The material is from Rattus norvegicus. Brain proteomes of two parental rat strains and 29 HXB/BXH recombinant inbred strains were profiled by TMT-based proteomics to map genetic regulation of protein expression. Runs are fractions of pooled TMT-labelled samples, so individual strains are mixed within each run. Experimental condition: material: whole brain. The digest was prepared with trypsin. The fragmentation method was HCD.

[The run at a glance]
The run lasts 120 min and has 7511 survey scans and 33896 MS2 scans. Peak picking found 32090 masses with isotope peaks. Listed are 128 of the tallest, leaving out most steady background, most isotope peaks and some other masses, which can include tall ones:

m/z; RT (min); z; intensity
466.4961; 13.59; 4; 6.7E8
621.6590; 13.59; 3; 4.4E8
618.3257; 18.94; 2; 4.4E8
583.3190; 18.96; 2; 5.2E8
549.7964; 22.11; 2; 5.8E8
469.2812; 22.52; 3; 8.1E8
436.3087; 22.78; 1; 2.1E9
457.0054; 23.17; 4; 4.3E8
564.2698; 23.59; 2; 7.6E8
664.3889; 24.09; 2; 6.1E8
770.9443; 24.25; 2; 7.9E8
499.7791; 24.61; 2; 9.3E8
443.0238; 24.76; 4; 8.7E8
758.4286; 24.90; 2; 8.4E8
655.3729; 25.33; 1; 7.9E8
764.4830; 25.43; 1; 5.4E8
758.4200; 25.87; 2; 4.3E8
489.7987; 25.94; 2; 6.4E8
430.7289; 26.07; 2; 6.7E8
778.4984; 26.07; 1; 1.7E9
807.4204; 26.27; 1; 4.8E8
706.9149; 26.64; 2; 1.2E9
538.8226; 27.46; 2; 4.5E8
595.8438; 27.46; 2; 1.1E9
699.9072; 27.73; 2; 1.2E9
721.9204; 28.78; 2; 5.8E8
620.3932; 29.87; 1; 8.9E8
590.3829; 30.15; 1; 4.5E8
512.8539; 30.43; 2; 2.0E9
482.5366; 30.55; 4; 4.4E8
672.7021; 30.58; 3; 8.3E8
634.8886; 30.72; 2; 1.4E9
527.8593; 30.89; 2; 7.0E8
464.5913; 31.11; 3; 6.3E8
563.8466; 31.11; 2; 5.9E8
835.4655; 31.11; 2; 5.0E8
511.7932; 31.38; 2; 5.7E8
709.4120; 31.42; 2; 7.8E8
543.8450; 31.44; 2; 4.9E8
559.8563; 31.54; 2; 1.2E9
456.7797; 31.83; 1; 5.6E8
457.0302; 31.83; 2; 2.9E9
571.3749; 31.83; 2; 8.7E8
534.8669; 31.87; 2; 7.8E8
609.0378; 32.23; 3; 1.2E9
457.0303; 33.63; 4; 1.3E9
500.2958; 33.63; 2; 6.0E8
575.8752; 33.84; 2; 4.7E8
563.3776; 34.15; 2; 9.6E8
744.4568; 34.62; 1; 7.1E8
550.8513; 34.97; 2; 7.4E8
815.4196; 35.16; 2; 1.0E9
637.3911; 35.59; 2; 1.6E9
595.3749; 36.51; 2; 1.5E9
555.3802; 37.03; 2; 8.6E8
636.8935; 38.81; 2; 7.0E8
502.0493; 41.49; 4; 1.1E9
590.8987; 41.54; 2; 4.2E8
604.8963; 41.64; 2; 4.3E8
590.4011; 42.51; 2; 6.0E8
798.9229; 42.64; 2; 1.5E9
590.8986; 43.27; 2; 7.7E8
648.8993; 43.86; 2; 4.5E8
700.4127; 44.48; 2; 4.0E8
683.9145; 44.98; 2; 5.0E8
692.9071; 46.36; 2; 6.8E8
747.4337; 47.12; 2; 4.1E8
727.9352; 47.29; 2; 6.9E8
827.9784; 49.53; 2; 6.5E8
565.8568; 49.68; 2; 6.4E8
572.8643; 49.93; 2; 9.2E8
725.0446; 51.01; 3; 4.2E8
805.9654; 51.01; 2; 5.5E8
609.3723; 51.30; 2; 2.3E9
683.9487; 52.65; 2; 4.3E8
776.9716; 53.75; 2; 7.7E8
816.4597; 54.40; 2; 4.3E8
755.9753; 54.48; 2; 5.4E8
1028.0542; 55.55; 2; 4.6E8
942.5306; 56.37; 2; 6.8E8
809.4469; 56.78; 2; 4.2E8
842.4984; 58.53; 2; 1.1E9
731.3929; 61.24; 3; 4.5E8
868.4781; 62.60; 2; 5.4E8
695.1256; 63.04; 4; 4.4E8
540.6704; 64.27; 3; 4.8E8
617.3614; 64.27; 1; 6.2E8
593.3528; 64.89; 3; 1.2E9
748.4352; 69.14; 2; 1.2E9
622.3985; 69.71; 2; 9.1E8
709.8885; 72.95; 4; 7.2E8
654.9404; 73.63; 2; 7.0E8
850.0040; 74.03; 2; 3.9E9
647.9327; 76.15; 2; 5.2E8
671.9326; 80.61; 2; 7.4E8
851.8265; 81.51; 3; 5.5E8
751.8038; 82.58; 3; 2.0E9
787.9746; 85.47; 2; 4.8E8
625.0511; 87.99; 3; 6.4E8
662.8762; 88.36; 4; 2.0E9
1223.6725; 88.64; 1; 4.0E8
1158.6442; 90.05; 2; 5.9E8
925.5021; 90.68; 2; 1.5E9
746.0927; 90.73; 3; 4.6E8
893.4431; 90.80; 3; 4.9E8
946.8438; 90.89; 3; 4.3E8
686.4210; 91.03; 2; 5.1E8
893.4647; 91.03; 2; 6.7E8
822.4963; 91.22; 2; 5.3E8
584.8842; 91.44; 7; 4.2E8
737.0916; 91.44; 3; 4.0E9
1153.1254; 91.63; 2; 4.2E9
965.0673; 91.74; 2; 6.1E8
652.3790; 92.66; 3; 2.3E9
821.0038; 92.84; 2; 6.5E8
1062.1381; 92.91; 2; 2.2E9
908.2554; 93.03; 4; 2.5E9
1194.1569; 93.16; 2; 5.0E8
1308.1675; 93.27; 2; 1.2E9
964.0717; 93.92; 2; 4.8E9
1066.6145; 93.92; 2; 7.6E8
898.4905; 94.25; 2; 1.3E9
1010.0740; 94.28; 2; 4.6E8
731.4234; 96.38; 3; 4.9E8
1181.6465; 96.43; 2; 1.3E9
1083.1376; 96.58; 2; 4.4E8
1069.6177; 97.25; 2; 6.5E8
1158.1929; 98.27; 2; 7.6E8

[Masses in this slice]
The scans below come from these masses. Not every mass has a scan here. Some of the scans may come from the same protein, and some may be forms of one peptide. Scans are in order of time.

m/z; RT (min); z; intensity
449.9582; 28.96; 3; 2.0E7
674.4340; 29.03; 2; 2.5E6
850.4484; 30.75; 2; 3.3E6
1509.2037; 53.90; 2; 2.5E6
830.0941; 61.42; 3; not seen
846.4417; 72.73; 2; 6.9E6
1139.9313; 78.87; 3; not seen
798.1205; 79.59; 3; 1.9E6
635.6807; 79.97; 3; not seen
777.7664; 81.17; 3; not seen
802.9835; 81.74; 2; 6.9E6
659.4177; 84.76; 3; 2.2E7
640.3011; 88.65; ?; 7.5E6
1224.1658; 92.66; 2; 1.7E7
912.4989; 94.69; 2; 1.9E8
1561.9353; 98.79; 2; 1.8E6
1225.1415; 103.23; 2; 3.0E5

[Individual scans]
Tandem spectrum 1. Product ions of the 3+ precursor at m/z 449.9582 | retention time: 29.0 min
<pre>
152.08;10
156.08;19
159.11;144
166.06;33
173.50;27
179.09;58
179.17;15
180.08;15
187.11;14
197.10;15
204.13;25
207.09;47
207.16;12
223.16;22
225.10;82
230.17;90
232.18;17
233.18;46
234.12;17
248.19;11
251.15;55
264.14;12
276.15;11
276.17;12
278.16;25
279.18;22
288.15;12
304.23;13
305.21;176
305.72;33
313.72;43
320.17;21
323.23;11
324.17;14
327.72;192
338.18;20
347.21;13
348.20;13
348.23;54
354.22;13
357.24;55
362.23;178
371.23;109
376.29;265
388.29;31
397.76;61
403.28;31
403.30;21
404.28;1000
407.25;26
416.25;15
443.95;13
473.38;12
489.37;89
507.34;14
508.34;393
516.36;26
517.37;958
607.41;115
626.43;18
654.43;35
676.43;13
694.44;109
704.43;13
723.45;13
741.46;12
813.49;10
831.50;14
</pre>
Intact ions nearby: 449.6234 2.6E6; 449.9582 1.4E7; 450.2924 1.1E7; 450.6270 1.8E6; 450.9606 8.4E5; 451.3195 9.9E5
Peak labels: 159.11 is internal SV-CO | 187.11 is internal SV | 197.10 is internal HS-CO | 207.09 is internal HS-H2O | 223.16 is internal IH-CO | 225.10 is internal HS | 251.15 is internal IH | 305.21 is intact tag | 320.17 is internal IHS-H2O | 324.17 is internal HSV | 327.72 is b3(2+) | 338.18 is internal IHS | 362.23 is b4-H2O(2+) | 371.23 is b4(2+) | 376.29 is a1 | 404.28 is b1 | 407.25 is y5-H2O(2+) | 416.25 is y5(2+) | 443.95 is parent-H2O(3+) | 489.37 is a2 | 508.34 is y2 | 517.37 is b2 | 607.41 is y3 | 626.43 is a3 | 654.43 is b3 | 676.43 is y4-H2O | 694.44 is y4 | 723.45 is b4-H2O | 741.46 is b4 | 813.49 is y5-H2O | 831.50 is y5
Best hit: [+304.2071]-VIHSVGK[+304.2071] (strong, 95%)
From: Ataxin-10 (Atxn10, Q9ER24)

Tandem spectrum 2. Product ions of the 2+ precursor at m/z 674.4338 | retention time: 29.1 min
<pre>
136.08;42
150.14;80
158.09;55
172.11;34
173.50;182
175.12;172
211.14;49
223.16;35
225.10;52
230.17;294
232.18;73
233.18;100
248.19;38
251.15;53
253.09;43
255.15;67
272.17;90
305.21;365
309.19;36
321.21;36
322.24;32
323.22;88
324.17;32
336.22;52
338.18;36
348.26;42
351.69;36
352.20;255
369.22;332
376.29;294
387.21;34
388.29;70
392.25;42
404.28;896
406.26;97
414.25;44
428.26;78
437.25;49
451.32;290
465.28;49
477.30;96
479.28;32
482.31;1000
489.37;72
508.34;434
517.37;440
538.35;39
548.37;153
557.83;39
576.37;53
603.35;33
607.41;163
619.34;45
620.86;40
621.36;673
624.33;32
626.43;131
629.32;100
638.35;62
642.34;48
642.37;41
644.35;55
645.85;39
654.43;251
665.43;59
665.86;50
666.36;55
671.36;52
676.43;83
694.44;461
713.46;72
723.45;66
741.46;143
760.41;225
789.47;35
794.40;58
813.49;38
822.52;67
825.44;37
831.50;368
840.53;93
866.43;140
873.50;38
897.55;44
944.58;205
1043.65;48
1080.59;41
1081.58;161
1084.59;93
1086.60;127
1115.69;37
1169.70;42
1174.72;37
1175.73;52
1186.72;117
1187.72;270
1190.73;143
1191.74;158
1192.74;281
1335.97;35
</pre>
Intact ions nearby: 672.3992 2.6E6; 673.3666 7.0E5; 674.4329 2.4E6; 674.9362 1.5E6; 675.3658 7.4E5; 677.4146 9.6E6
Same neutral mass as scan 1, at another charge and at about the same time. Recurring here: that scan's b1, b2, b3, b4, y2, y3, y4 and y5.
Peak labels: 305.21 is intact tag | 324.17 is internal HSV | 338.18 is internal IHS | 376.29 is a1 | 404.28 is b1 | 437.25 is internal IHSV | 451.32 is y1 | 489.37 is a2 | 508.34 is y2 | 517.37 is b2 | 607.41 is y3 | 626.43 is a3 | 654.43 is b3 | 665.43 is parent-H2O(2+) | 676.43 is y4-H2O | 694.44 is y4 | 713.46 is a4 | 723.45 is b4-H2O | 741.46 is b4 | 813.49 is y5-H2O | 822.52 is b5-H2O | 831.50 is y5 | 840.53 is b5 | 897.55 is b6 | 944.58 is y6
Best hit: [+304.2071]-VIHSVGK[+304.2071] (very strong, 99%)
From: Ataxin-10 (Atxn10, Q9ER24)

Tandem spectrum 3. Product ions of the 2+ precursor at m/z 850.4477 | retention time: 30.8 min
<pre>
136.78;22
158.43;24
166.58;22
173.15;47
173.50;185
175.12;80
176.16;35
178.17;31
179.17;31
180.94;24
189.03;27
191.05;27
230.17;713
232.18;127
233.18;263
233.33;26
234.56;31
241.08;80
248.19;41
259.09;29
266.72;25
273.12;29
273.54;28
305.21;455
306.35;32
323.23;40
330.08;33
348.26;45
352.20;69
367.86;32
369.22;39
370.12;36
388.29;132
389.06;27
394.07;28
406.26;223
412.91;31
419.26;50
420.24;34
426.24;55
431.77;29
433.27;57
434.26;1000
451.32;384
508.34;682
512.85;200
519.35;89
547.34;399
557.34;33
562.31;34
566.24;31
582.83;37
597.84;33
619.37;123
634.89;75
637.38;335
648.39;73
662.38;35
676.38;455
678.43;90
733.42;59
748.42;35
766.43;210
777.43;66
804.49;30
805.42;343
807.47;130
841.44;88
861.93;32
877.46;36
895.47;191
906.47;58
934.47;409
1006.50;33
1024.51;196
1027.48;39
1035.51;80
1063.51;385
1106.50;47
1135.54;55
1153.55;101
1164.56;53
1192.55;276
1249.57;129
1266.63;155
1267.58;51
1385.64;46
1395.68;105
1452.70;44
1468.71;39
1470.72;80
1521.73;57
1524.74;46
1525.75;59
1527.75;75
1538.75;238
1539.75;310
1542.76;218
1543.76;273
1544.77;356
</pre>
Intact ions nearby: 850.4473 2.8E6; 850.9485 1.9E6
Peak labels: 241.08 is internal EE-H2O | 259.09 is internal EE | 305.21 is intact tag | 406.26 is a1 | 434.26 is b1 | 451.32 is y1 | 508.34 is y2 | 519.35 is a2 | 547.34 is b2 | 619.37 is y3-H2O | 637.38 is y3 | 648.39 is a3 | 676.38 is b3 | 748.42 is y4-H2O | 766.43 is y4 | 777.43 is a4 | 805.42 is b4 | 841.44 is parent-H2O(2+) | 877.46 is y5-H2O | 895.47 is y5 | 906.47 is a5 | 934.47 is b5 | 1006.50 is y6-H2O | 1024.51 is y6 | 1035.51 is a6 | 1063.51 is b6 | 1135.54 is y7-H2O | 1153.55 is y7 | 1164.56 is a7 | 1192.55 is b7 | 1249.57 is b8 | 1266.63 is y8
Best hit: [+304.2071]-ELEEEEEGK[+304.2071] (very strong, 99%)
From: Phosducin-like protein 3 (Pdcl3, Q4KLJ8)

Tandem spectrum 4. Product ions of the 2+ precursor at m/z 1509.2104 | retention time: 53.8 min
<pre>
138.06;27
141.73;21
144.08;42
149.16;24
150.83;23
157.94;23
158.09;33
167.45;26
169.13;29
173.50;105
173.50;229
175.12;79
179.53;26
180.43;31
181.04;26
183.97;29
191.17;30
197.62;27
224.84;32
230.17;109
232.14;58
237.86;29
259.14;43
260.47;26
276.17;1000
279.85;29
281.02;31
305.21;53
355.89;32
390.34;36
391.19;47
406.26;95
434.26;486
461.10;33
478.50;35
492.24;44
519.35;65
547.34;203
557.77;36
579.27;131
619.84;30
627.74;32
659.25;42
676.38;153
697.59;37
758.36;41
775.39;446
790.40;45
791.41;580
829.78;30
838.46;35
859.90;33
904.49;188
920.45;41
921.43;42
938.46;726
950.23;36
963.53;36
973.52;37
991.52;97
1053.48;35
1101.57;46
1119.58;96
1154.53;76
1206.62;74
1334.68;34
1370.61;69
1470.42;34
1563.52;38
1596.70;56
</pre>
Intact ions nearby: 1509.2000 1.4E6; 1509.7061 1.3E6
Peak labels: 158.09 is y1-NH3 | 175.12 is y1 | 259.14 is y2-NH3 | 276.17 is y2 | 305.21 is intact tag | 391.19 is y3 | 406.26 is a1 | 434.26 is b1 | 492.24 is y4 | 519.35 is a2 | 547.34 is b2 | 579.27 is y5 | 659.25 is internal PESETD | 676.38 is b3 | 758.36 is y7-NH3 | 775.39 is y7 | 791.41 is b4 | 904.49 is b5 | 920.45 is y8-H2O | 921.43 is y8-NH3 | 938.46 is y8 | 963.53 is a6 | 973.52 is b6-H2O | 991.52 is b6 | 1053.48 is y9 | 1101.57 is b7-H2O | 1119.58 is b7 | 1154.53 is y10 | 1206.62 is b8 | 1334.68 is b9 | 1370.61 is y12 | 1596.70 is y14
Best hit: [+304.2071]-EIEDLSQSQSPESETDYPVSTDTR (very strong, 99%)
From: Neurobeachin (Nbea, A0A8I6AP41)

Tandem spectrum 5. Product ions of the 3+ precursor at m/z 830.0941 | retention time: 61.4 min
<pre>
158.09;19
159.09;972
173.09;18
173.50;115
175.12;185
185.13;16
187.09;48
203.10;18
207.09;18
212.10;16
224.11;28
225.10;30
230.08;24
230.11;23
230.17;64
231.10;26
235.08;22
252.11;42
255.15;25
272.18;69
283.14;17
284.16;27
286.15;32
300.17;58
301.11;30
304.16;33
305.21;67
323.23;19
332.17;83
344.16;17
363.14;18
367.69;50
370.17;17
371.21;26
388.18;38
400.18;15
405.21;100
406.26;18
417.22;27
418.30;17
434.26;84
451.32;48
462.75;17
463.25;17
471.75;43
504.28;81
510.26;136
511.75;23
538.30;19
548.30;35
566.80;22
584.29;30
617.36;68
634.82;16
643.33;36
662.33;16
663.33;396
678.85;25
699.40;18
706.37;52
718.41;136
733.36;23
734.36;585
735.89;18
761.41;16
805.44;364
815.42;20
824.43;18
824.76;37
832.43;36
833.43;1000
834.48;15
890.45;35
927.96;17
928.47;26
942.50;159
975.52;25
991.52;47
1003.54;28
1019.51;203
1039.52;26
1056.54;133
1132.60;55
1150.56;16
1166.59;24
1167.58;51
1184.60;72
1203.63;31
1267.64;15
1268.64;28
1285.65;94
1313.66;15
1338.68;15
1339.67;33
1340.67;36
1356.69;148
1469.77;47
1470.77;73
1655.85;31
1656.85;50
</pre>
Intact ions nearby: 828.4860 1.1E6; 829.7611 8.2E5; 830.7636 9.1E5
Peak labels: 158.09 is y1-NH3 | 159.09 is immonium W | 173.09 is internal AT | 175.12 is y1 | 185.13 is internal LA | 203.10 is internal TE-CO | 207.09 is internal HS-H2O | 212.10 is internal TQ-H2O | 224.11 is internal NH-CO | 225.10 is internal HS | 230.08 is internal ND | 230.11 is internal TQ | 231.10 is internal TE | 252.11 is internal NH | 272.18 is internal WL-CO | 286.15 is internal VW | 300.17 is internal WL | 301.11 is internal NDA | 304.16 is y2 | 305.21 is intact tag | 344.16 is internal TQN | 371.21 is internal WLA | 388.18 is y3-NH3 | 400.18 is internal NDAV | 405.21 is y3 | 406.26 is a1 | 434.26 is b1 | 462.75 is y8-H2O(2+) | 463.25 is y8-H2O(2+) 13C | 471.75 is y8(2+) | 504.28 is y4 | 548.30 is b2 | 584.29 is y10-NH3(2+) | 617.36 is y5 | 634.82 is y11-NH3(2+) | 643.33 is y11(2+) | 663.33 is b3 | 678.85 is y12(2+) | 706.37 is a4 | 718.41 is y6 | 734.36 is b4 | 805.44 is y7 | 815.42 is b5-H2O | 824.43 is parent-NH3(3+) | 824.76 is parent-NH3(3+) 13C | 833.43 is b5 | 927.96 is b14-NH3(2+) | 942.50 is y8 | 991.52 is a6 | 1019.51 is b6 | 1039.52 is y9-NH3 | 1056.54 is y9 | 1132.60 is b7 | 1166.59 is y10-H2O | 1167.58 is y10-NH3 | 1184.60 is y10 | 1203.63 is b8 | 1267.64 is y11-H2O | 1285.65 is y11 | 1338.68 is y12-H2O | 1339.67 is y12-NH3 | 1340.67 is y12-NH3 13C | 1356.69 is y12 | 1469.77 is y13 | 1470.77 is y13 13C | 1655.85 is y14 | 1656.85 is y14 13C
Best hit: [+304.2071]-ENDAVWLATQNHSTLVTER (very strong, 99%)
From: ARF GTPase-activating protein GIT1 (Git1, Q9Z272)

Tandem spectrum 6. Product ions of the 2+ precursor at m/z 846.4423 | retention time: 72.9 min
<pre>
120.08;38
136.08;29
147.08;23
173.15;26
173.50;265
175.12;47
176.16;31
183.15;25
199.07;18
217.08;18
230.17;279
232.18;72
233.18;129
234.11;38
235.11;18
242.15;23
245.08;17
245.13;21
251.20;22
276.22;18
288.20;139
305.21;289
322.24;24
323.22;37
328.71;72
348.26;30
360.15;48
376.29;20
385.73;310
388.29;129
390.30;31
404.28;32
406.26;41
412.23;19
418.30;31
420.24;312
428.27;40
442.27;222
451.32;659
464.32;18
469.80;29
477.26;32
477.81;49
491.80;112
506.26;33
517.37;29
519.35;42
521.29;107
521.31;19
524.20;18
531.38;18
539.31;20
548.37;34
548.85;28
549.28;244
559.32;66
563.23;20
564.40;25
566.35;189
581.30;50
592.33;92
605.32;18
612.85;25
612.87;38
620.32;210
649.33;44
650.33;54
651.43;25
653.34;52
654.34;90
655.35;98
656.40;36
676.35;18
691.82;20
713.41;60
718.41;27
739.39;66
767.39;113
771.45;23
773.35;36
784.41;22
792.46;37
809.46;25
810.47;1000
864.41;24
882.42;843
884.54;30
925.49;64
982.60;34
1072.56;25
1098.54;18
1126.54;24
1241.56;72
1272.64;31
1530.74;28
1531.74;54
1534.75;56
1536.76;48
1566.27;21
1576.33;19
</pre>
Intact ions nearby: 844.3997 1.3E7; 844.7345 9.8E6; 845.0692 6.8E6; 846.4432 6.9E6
Peak labels: 120.08 is immonium F | 245.13 is internal PF | 305.21 is intact tag | 360.15 is internal FDP | 420.24 is b1 | 451.32 is y1 | 521.29 is a2 | 549.28 is b2 | 566.35 is y2 | 592.33 is a3 | 620.32 is b3 | 713.41 is y3 | 739.39 is a4 | 767.39 is b4 | 792.46 is y4-H2O | 810.47 is y4 | 864.41 is b5-H2O | 882.42 is b5 | 925.49 is y5 | 1072.56 is y6 | 1098.54 is a7 | 1126.54 is b7 | 1241.56 is b8 | 1272.64 is y8
Best hit: [+304.2071]-DEAFDPFDK[+304.2071] (very strong, 99%)
From: 1-phosphatidylinositol 4,5-bisphosphate phosphodiesterase gamma-1 (Plcg1, P10686)

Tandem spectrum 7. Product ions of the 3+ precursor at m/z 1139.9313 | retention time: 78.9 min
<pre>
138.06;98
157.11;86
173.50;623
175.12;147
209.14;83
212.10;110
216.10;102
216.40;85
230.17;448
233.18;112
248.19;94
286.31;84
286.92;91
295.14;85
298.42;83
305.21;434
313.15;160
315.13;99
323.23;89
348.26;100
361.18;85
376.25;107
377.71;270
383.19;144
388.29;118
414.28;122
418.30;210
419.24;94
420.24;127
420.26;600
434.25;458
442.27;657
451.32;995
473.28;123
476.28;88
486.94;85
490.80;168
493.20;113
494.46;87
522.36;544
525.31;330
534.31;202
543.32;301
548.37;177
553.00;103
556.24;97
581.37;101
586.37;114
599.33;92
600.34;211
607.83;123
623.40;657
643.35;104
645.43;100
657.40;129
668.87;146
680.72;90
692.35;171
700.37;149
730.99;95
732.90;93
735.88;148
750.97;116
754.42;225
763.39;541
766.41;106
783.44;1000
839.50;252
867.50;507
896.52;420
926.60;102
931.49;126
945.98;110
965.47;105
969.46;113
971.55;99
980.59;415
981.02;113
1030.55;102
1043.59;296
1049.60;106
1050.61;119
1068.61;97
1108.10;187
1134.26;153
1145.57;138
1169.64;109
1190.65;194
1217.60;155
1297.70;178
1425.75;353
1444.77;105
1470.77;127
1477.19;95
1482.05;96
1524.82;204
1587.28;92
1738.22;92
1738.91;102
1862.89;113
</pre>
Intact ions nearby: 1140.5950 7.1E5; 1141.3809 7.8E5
Peak labels: 157.11 is y1-H2O | 175.12 is y1 | 305.21 is intact tag | 473.28 is y4 | 586.37 is y5 | 657.40 is y6 | 692.35 is b4 | 763.39 is b5 | 931.49 is b7 | 981.02 is y17(2+) | 1030.55 is b8 | 1134.26 is parent-NH3(3+) | 1145.57 is b9 | 1169.64 is y10 | 1297.70 is y11 | 1425.75 is y12 | 1524.82 is y13 | 1738.91 is b16-H2O
Best hit: [+304.2071]-SNGEAPAVDLGAADLAHVQQQQQQALQVAR (strong, 90%)
From: Forkhead box protein P1 (Foxp1, Q498D1)

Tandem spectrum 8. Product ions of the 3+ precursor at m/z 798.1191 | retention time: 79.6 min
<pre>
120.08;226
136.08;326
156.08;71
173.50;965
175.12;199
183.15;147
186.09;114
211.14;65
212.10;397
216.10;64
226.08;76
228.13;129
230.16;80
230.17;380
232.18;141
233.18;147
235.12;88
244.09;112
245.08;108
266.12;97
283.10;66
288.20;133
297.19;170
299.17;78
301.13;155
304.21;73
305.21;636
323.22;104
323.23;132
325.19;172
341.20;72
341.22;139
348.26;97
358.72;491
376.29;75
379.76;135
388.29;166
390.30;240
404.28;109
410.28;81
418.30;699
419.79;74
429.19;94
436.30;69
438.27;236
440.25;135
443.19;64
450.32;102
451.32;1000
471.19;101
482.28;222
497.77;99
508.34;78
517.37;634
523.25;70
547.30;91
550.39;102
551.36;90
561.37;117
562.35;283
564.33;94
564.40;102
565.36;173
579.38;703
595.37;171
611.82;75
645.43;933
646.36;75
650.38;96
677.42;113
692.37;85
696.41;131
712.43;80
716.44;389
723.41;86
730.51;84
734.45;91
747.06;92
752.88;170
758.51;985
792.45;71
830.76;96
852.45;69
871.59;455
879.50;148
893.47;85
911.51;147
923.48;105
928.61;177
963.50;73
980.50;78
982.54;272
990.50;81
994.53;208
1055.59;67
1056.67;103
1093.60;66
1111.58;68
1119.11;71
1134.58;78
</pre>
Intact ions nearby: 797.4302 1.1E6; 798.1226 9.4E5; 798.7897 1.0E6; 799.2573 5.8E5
Peak labels: 136.08 is immonium Y | 186.09 is internal GQ | 216.10 is internal NE-CO | 226.08 is internal NE-H2O | 228.13 is internal VQ | 244.09 is internal NE | 266.12 is internal HQ | 299.17 is internal LGQ | 301.13 is internal YH | 305.21 is intact tag | 341.22 is internal VQL | 358.72 is y3(2+) | 390.30 is a1 | 418.30 is b1 | 429.19 is internal YHQ | 440.25 is y4(2+) | 451.32 is y1 | 497.77 is y5(2+) | 517.37 is b2 | 547.30 is y6(2+) | 561.37 is y2-H2O | 562.35 is y2-NH3 | 579.38 is y2 | 611.82 is y7(2+) | 645.43 is b3 | 716.44 is y3 | 730.51 is a4 | 752.88 is y10-NH3(2+) | 758.51 is b4 | 792.45 is parent-NH3(3+) | 871.59 is b5 | 879.50 is y4 | 928.61 is b6 | 994.53 is y5 | 1056.67 is b7 | 1093.60 is y6
Best hit: [+304.2071]-IVQLLGQNEVDYHQK[+304.2071] (very strong, 99%)
From: Uridine-cytidine kinase 2 (Uck2, Q9QYG8)

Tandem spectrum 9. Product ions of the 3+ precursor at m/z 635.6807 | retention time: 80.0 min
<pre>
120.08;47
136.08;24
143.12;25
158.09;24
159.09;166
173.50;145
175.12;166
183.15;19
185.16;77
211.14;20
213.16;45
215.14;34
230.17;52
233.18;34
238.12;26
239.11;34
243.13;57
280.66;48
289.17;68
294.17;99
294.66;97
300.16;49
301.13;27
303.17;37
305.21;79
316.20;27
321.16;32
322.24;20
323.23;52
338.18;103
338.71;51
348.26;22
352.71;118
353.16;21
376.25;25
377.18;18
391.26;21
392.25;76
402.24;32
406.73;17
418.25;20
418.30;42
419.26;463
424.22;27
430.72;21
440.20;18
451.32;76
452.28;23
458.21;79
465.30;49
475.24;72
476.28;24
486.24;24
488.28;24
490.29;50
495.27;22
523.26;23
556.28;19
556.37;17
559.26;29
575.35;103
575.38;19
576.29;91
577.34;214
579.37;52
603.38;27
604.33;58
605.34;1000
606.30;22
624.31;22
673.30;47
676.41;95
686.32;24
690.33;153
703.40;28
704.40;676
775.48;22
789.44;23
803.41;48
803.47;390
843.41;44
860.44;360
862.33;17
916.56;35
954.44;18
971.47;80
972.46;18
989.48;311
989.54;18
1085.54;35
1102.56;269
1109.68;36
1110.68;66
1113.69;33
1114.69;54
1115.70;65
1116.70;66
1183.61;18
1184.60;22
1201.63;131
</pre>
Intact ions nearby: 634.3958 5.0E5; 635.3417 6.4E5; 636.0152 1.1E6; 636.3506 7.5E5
Peak labels: 136.08 is immonium Y | 158.09 is y1-NH3 | 159.09 is immonium W | 175.12 is y1 | 185.16 is internal VL-CO | 213.16 is internal VL | 215.14 is internal LE-CO | 238.12 is y3(2+) | 239.11 is internal TH | 243.13 is internal LE | 300.16 is internal LEG | 301.13 is internal HY | 305.21 is intact tag | 321.16 is y2-NH3 | 338.18 is y2 | 353.16 is internal NTH | 391.26 is a1 | 419.26 is b1 | 430.72 is y7(2+) | 458.21 is y3-NH3 | 475.24 is y3 | 486.24 is y8-H2O(2+) | 559.26 is y4-NH3 | 576.29 is y4 | 577.34 is a2 | 605.34 is b2 | 673.30 is y5-NH3 | 676.41 is a3 | 690.33 is y5 | 704.40 is b3 | 775.48 is a4 | 803.41 is y6 | 803.47 is b4 | 843.41 is y7-NH3 | 860.44 is y7 | 916.56 is b5 | 971.47 is y8-H2O | 972.46 is y8-NH3 | 989.48 is y8 | 1085.54 is y9-NH3 | 1102.56 is y9 | 1183.61 is y10-H2O | 1184.60 is y10-NH3 | 1201.63 is y10
Best hit: [+304.2071]-NWVVLEGLNTHYR (very strong, 99%)
From: Large ribosomal subunit protein uL24m (Mrpl24, Q66H47)

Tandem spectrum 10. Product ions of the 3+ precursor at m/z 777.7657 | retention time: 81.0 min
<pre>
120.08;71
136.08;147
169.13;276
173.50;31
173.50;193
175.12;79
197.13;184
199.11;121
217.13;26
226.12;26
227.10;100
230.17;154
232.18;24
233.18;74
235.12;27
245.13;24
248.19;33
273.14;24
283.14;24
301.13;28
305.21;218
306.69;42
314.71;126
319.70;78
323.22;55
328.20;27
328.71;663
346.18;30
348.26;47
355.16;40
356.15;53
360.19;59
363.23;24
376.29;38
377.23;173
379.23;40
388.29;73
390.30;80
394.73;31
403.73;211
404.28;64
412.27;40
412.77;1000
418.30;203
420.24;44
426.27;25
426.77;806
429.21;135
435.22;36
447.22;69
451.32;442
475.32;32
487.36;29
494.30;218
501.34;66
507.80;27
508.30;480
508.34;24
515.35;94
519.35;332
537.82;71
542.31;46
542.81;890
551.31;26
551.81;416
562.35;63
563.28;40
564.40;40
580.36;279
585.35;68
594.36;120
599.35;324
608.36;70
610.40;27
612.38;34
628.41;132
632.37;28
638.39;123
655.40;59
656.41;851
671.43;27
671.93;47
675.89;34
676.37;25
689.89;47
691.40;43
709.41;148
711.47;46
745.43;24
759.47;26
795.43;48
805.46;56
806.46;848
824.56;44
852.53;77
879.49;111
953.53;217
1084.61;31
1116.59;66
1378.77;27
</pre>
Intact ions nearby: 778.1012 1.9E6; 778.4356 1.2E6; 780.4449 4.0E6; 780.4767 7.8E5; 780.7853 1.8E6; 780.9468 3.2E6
Peak labels: 120.08 is immonium F | 136.08 is immonium Y | 169.13 is internal PV-CO | 197.13 is internal PV | 199.11 is internal PE-CO | 217.13 is internal FP-CO | 227.10 is internal PE | 235.12 is internal HP | 245.13 is internal FP | 305.21 is intact tag | 319.70 is b3-H2O(2+) | 328.71 is b3(2+) | 356.15 is internal PEE | 360.19 is internal PVY | 377.23 is b4(2+) | 390.30 is a1 | 394.73 is y4-H2O(2+) | 403.73 is y4(2+) | 418.30 is b1 | 426.77 is b5(2+) | 447.22 is internal PVYS | 451.32 is y1 | 501.34 is b2-H2O | 508.30 is b6(2+) | 519.35 is b2 | 542.81 is b7-H2O(2+) | 551.81 is b7(2+) | 562.35 is y2-H2O | 580.36 is y2 | 599.35 is b8-H2O(2+) | 608.36 is b8(2+) | 628.41 is a3 | 638.39 is b3-H2O | 656.41 is b3 | 689.89 is b9(2+) | 691.40 is y3-H2O | 709.41 is y3 | 806.46 is y4 | 852.53 is b5 | 953.53 is y5 | 1084.61 is b7-H2O | 1116.59 is y6 | 1378.77 is b9
Best hit: [+304.2071]-ITHPVYSLYFPEEK[+304.2071] (very strong, 99%)
From: SEC63 homolog, protein translocation regulator (Sec63, A0A8I5ZYJ9)

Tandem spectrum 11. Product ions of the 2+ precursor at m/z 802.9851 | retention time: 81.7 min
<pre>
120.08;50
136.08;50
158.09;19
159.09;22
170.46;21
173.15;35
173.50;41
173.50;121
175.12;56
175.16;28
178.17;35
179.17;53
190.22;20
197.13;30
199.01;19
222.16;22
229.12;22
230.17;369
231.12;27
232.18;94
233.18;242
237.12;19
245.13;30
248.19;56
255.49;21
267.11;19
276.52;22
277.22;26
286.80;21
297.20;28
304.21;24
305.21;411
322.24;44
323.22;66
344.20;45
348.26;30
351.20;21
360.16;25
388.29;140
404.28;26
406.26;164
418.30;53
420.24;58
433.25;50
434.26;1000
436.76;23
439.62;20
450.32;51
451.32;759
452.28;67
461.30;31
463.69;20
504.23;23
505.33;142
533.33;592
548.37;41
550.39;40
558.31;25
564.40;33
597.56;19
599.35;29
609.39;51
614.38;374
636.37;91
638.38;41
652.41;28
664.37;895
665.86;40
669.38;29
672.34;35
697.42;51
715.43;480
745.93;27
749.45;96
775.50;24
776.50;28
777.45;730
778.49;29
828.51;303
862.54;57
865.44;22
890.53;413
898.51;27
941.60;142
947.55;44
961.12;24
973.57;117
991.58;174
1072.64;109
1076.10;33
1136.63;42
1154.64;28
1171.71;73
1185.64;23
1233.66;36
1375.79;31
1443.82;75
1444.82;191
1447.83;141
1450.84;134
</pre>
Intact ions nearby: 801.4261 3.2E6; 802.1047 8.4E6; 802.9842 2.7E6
Peak labels: 136.08 is immonium Y | 231.12 is internal VM | 245.13 is internal ML | 305.21 is intact tag | 344.20 is internal VML | 406.26 is a1 | 434.26 is b1 | 451.32 is y1 | 505.33 is a2 | 533.33 is b2 | 614.38 is y2 | 636.37 is a3 | 664.37 is b3 | 697.42 is y3-H2O | 715.43 is y3 | 749.45 is a4 | 777.45 is b4 | 828.51 is y4 | 862.54 is a5 | 890.53 is b5 | 941.60 is y5 | 973.57 is b6-H2O | 991.58 is b6 | 1072.64 is y6 | 1136.63 is b7-H2O | 1154.64 is b7 | 1171.71 is y7
Best hit: [+304.2071]-EVMLLTYK[+304.2071] (very strong, 99%)
From: Diacylglycerol kinase iota (Dgki, F1MAB7)

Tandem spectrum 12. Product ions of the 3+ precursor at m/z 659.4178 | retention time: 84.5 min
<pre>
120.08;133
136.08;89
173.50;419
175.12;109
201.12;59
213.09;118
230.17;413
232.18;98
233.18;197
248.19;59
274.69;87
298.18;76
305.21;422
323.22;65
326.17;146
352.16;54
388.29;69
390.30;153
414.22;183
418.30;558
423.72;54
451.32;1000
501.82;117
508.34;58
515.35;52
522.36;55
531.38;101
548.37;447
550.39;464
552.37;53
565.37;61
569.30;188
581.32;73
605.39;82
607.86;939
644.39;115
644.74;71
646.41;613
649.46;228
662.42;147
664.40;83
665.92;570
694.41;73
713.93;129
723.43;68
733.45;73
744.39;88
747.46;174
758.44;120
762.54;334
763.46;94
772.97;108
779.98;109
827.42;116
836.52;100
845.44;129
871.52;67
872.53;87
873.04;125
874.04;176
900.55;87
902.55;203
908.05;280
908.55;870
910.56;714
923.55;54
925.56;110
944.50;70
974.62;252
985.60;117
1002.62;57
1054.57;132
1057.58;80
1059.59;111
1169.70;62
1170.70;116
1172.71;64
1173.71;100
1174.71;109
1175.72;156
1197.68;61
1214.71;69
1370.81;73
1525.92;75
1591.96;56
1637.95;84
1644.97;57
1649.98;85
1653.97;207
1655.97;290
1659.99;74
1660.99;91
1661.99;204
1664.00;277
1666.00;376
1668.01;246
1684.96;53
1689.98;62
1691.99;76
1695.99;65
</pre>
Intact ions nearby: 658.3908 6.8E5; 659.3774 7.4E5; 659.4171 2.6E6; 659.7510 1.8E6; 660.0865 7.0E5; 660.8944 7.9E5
Peak labels: 305.21 is intact tag | 326.17 is internal PDI | 390.30 is a1 | 418.30 is b1 | 451.32 is y1 | 501.82 is b6(2+) | 531.38 is b2 | 550.39 is y2 | 607.86 is b8(2+) | 646.41 is b3 | 649.46 is y3 | 664.40 is b9(2+) | 665.92 is y9(2+) | 713.93 is b10(2+) | 723.43 is y10(2+) | 747.46 is b4 | 762.54 is y4 | 763.46 is b11(2+) | 779.98 is y11(2+) | 974.62 is y6 | 985.60 is b6-NH3 | 1002.62 is b6 | 1197.68 is b8-NH3 | 1214.71 is b8 | 1525.92 is b11
Best hit: [+304.2071]-LLDTVRPDIVVK[+304.2071] (very strong, 99%)
From: F-box only protein 6 (Fbxo6, Q923V4)

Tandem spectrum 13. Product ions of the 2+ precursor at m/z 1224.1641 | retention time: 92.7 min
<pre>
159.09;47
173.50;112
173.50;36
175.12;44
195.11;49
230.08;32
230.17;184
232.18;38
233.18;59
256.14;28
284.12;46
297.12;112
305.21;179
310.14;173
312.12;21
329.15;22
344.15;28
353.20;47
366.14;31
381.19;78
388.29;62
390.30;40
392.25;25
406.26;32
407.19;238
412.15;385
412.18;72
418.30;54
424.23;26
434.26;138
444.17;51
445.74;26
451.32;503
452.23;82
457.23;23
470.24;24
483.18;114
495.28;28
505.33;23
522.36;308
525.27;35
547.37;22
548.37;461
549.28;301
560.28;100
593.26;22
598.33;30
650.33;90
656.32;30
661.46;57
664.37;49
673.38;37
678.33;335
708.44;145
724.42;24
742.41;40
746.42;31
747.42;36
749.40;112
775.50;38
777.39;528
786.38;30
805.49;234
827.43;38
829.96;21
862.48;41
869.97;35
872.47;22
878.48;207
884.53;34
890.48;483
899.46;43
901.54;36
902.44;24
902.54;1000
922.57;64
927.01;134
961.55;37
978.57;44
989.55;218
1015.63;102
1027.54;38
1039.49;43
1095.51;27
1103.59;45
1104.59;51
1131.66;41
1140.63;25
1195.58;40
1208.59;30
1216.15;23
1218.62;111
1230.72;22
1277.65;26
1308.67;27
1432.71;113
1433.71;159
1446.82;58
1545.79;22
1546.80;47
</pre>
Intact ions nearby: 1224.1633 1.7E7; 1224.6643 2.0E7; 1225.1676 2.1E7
Peak labels: 159.09 is immonium W | 195.11 is internal PP | 230.08 is internal ND | 305.21 is intact tag | 329.15 is internal VND | 344.15 is internal DEV | 381.19 is internal PPW | 406.26 is a1 | 434.26 is b1 | 444.17 is internal NDVD | 451.32 is y1 | 452.23 is internal PPWA | 457.23 is internal DEVL | 505.33 is y2-NH3 | 522.36 is y2 | 549.28 is b2 | 650.33 is a3 | 664.37 is y9-NH3(2+) | 678.33 is b3 | 708.44 is y3 | 749.40 is a4 | 777.39 is b4 | 805.49 is y4 | 862.48 is a5 | 872.47 is b5-H2O | 890.48 is b5 | 902.54 is y5 | 961.55 is a6 | 989.55 is b6 | 1015.63 is y6 | 1103.59 is b7 | 1104.59 is b7 13C | 1218.62 is b8 | 1432.71 is b10 | 1433.71 is b10 13C | 1545.79 is b11
Best hit: [+304.2071]-EDEVLVNDVDLPPWAK[+304.2071] (very strong, 99%)
From: Neurobeachin (Nbea, A0A8I6AP41)

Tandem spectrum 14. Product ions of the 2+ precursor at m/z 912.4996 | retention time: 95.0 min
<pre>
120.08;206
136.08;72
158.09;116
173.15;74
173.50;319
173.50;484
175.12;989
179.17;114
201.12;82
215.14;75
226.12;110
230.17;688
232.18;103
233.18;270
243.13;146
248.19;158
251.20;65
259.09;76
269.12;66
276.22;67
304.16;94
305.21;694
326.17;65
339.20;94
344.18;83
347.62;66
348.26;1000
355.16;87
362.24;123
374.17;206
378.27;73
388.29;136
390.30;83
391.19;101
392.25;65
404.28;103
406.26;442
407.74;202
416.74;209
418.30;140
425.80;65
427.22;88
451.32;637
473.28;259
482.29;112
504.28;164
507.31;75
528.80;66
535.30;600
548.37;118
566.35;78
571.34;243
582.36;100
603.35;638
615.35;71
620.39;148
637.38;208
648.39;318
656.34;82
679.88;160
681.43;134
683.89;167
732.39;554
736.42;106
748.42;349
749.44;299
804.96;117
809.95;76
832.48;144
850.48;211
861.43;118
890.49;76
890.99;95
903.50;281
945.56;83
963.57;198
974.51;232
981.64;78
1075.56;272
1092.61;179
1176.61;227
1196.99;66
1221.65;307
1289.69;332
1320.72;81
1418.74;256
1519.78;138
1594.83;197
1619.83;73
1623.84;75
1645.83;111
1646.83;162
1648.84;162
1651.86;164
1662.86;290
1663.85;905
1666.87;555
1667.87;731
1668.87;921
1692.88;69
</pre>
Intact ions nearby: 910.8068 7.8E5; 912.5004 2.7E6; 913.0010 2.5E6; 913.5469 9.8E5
Peak labels: 158.09 is y1-NH3 | 175.12 is y1 | 304.16 is y2 | 305.21 is intact tag | 326.17 is internal ELT-H2O | 344.18 is internal ELT | 374.17 is y3-NH3 | 378.27 is a1 | 391.19 is y3 | 406.26 is b1 | 504.28 is y4 | 507.31 is a2 | 535.30 is b2 | 603.35 is y5 | 620.39 is a3 | 648.39 is b3 | 732.39 is y6 | 749.44 is b4 | 832.48 is b5-H2O | 850.48 is b5 | 861.43 is y7 | 903.50 is parent-H2O(2+) | 945.56 is b6-H2O | 963.57 is b6 | 974.51 is y8 | 1075.56 is y9 | 1092.61 is b7 | 1176.61 is y10 | 1221.65 is b8 | 1289.69 is y11 | 1320.72 is b9 | 1418.74 is y12
Best hit: [+304.2071]-TELTTLEEVLSER (very strong, 99%)
From: Protein tweety homolog 1 (Ttyh1, P0C5X8)

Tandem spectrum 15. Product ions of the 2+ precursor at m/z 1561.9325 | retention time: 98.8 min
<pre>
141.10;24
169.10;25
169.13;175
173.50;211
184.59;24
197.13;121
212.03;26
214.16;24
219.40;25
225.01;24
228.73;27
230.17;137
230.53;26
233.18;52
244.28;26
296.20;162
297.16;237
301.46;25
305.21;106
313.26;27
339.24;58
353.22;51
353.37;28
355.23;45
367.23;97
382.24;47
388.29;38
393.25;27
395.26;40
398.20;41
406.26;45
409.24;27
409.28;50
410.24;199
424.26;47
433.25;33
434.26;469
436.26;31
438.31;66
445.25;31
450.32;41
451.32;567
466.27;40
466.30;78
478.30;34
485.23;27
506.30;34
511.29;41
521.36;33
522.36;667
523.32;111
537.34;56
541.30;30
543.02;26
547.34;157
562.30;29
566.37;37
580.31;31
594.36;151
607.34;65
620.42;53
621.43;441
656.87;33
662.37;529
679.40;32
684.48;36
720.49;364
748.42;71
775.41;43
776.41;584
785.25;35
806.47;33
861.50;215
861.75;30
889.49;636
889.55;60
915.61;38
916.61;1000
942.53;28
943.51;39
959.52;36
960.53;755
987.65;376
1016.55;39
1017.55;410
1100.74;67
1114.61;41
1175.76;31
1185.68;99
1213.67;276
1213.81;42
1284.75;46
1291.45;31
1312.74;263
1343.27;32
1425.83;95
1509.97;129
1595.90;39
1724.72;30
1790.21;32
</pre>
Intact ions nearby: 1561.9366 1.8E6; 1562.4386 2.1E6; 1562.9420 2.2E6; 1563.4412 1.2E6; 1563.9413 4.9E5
Peak labels: 141.10 is internal PA-CO | 169.10 is internal PA | 169.13 is internal PV-CO | 197.13 is internal PV | 296.20 is internal PVV | 297.16 is internal PAQ | 305.21 is intact tag | 353.22 is internal GPVV | 355.23 is internal QLI | 367.23 is internal APVV | 395.26 is internal LIAP | 398.20 is internal TPAQ | 406.26 is a1 | 409.28 is internal PVVL | 410.24 is internal PAQL | 434.26 is b1 | 451.32 is y1 | 466.30 is internal PVVVA | 522.36 is y2 | 523.32 is internal PAQLI | 547.34 is b2 | 594.36 is internal PAQLIA | 621.43 is y3 | 662.37 is b3 | 720.49 is y4 | 748.42 is a4 | 776.41 is b4 | 861.50 is a5 | 889.49 is b5 | 916.61 is y6 | 942.53 is b6-H2O | 943.51 is b6-NH3 | 960.53 is b6 | 987.65 is y7 | 1017.55 is b7 | 1100.74 is y8 | 1114.61 is b8 | 1185.68 is a9 | 1213.67 is b9 | 1213.81 is y9 | 1284.75 is a10 | 1312.74 is b10 | 1425.83 is b11 | 1509.97 is y12 | 1595.90 is b13-H2O
Best hit: [+304.2071]-EIDNLAGPVVLSTPAQLIAPVVVAK[+304.2071] (very strong, 99%)
From: Neurobeachin (Nbea, A0A8I6AP41)

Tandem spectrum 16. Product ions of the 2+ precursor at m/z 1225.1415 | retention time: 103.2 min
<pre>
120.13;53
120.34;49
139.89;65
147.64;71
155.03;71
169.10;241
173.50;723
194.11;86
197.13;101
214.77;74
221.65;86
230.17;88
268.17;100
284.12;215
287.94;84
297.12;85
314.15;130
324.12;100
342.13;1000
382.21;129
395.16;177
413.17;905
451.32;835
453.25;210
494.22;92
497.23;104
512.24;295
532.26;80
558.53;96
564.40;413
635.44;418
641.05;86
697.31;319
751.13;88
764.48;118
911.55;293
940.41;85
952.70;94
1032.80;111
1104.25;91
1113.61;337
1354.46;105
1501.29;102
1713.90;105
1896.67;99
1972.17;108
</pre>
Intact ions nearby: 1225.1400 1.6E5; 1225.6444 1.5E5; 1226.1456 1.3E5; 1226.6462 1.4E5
Peak labels: 169.10 is internal PA | 268.17 is internal PAV | 284.12 is internal DPA | 314.15 is internal NAQ | 324.12 is b3-H2O | 342.13 is b3 | 382.21 is internal PAVN | 395.16 is b4-H2O | 413.17 is b4 | 451.32 is y1 | 453.25 is internal PAVNA | 494.22 is b5-H2O | 512.24 is b5 | 564.40 is y2 | 635.44 is y3 | 697.31 is b7 | 764.48 is y4 | 911.55 is y5 | 1113.61 is y7
Best hit: [+42.0106]-SDPAVNAQLDGIISDFEALK[+304.2071] (very strong, 99%)
From: Septin-9 (Septin9, A6HL12)

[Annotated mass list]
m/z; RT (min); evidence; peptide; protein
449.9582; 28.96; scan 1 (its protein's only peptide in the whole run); [+304.2071]-VIHSVGK[+304.2071]; Atxn10 (rests on one peptide)
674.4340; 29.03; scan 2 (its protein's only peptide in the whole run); [+304.2071]-VIHSVGK[+304.2071]; Atxn10 (rests on one peptide)
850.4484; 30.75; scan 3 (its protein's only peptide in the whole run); [+304.2071]-ELEEEEEGK[+304.2071]; Pdcl3 (rests on one peptide)
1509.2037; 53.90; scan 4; [+304.2071]-EIEDLSQSQSPESETDYPVSTDTR; Nbea
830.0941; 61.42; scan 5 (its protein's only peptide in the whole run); [+304.2071]-ENDAVWLATQNHSTLVTER; Git1 (rests on one peptide)
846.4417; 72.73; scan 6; [+304.2071]-DEAFDPFDK[+304.2071]; Plcg1
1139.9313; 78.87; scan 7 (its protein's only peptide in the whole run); [+304.2071]-SNGEAPAVDLGAADLAHVQQQQQQALQVAR; Foxp1 (rests on one peptide)
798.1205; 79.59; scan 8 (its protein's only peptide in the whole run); [+304.2071]-IVQLLGQNEVDYHQK[+304.2071]; Uck2 (rests on one peptide)
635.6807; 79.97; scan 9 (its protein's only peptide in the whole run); [+304.2071]-NWVVLEGLNTHYR; Mrpl24 (rests on one peptide)
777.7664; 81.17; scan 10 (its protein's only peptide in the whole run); [+304.2071]-ITHPVYSLYFPEEK[+304.2071]; Sec63 (rests on one peptide)
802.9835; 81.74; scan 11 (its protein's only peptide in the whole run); [+304.2071]-EVMLLTYK[+304.2071]; Dgki (rests on one peptide)
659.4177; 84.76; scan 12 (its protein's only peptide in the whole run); [+304.2071]-LLDTVRPDIVVK[+304.2071]; Fbxo6 (rests on one peptide)
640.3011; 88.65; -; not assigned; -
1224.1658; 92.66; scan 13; [+304.2071]-EDEVLVNDVDLPPWAK[+304.2071]; Nbea
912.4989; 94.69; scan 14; [+304.2071]-TELTTLEEVLSER; Ttyh1
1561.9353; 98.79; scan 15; [+304.2071]-EIDNLAGPVVLSTPAQLIAPVVVAK[+304.2071]; Nbea
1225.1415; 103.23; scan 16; [+42.0106]-SDPAVNAQLDGIISDFEALK[+304.2071]; Septin9

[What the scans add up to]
- Scans 4, 13 and 15: 3 peptides of Neurobeachin (Nbea, A0A8I6AP41). These scans cover residues 994-1017, 2133-2157 and 2446-2461 of its 2956 residues.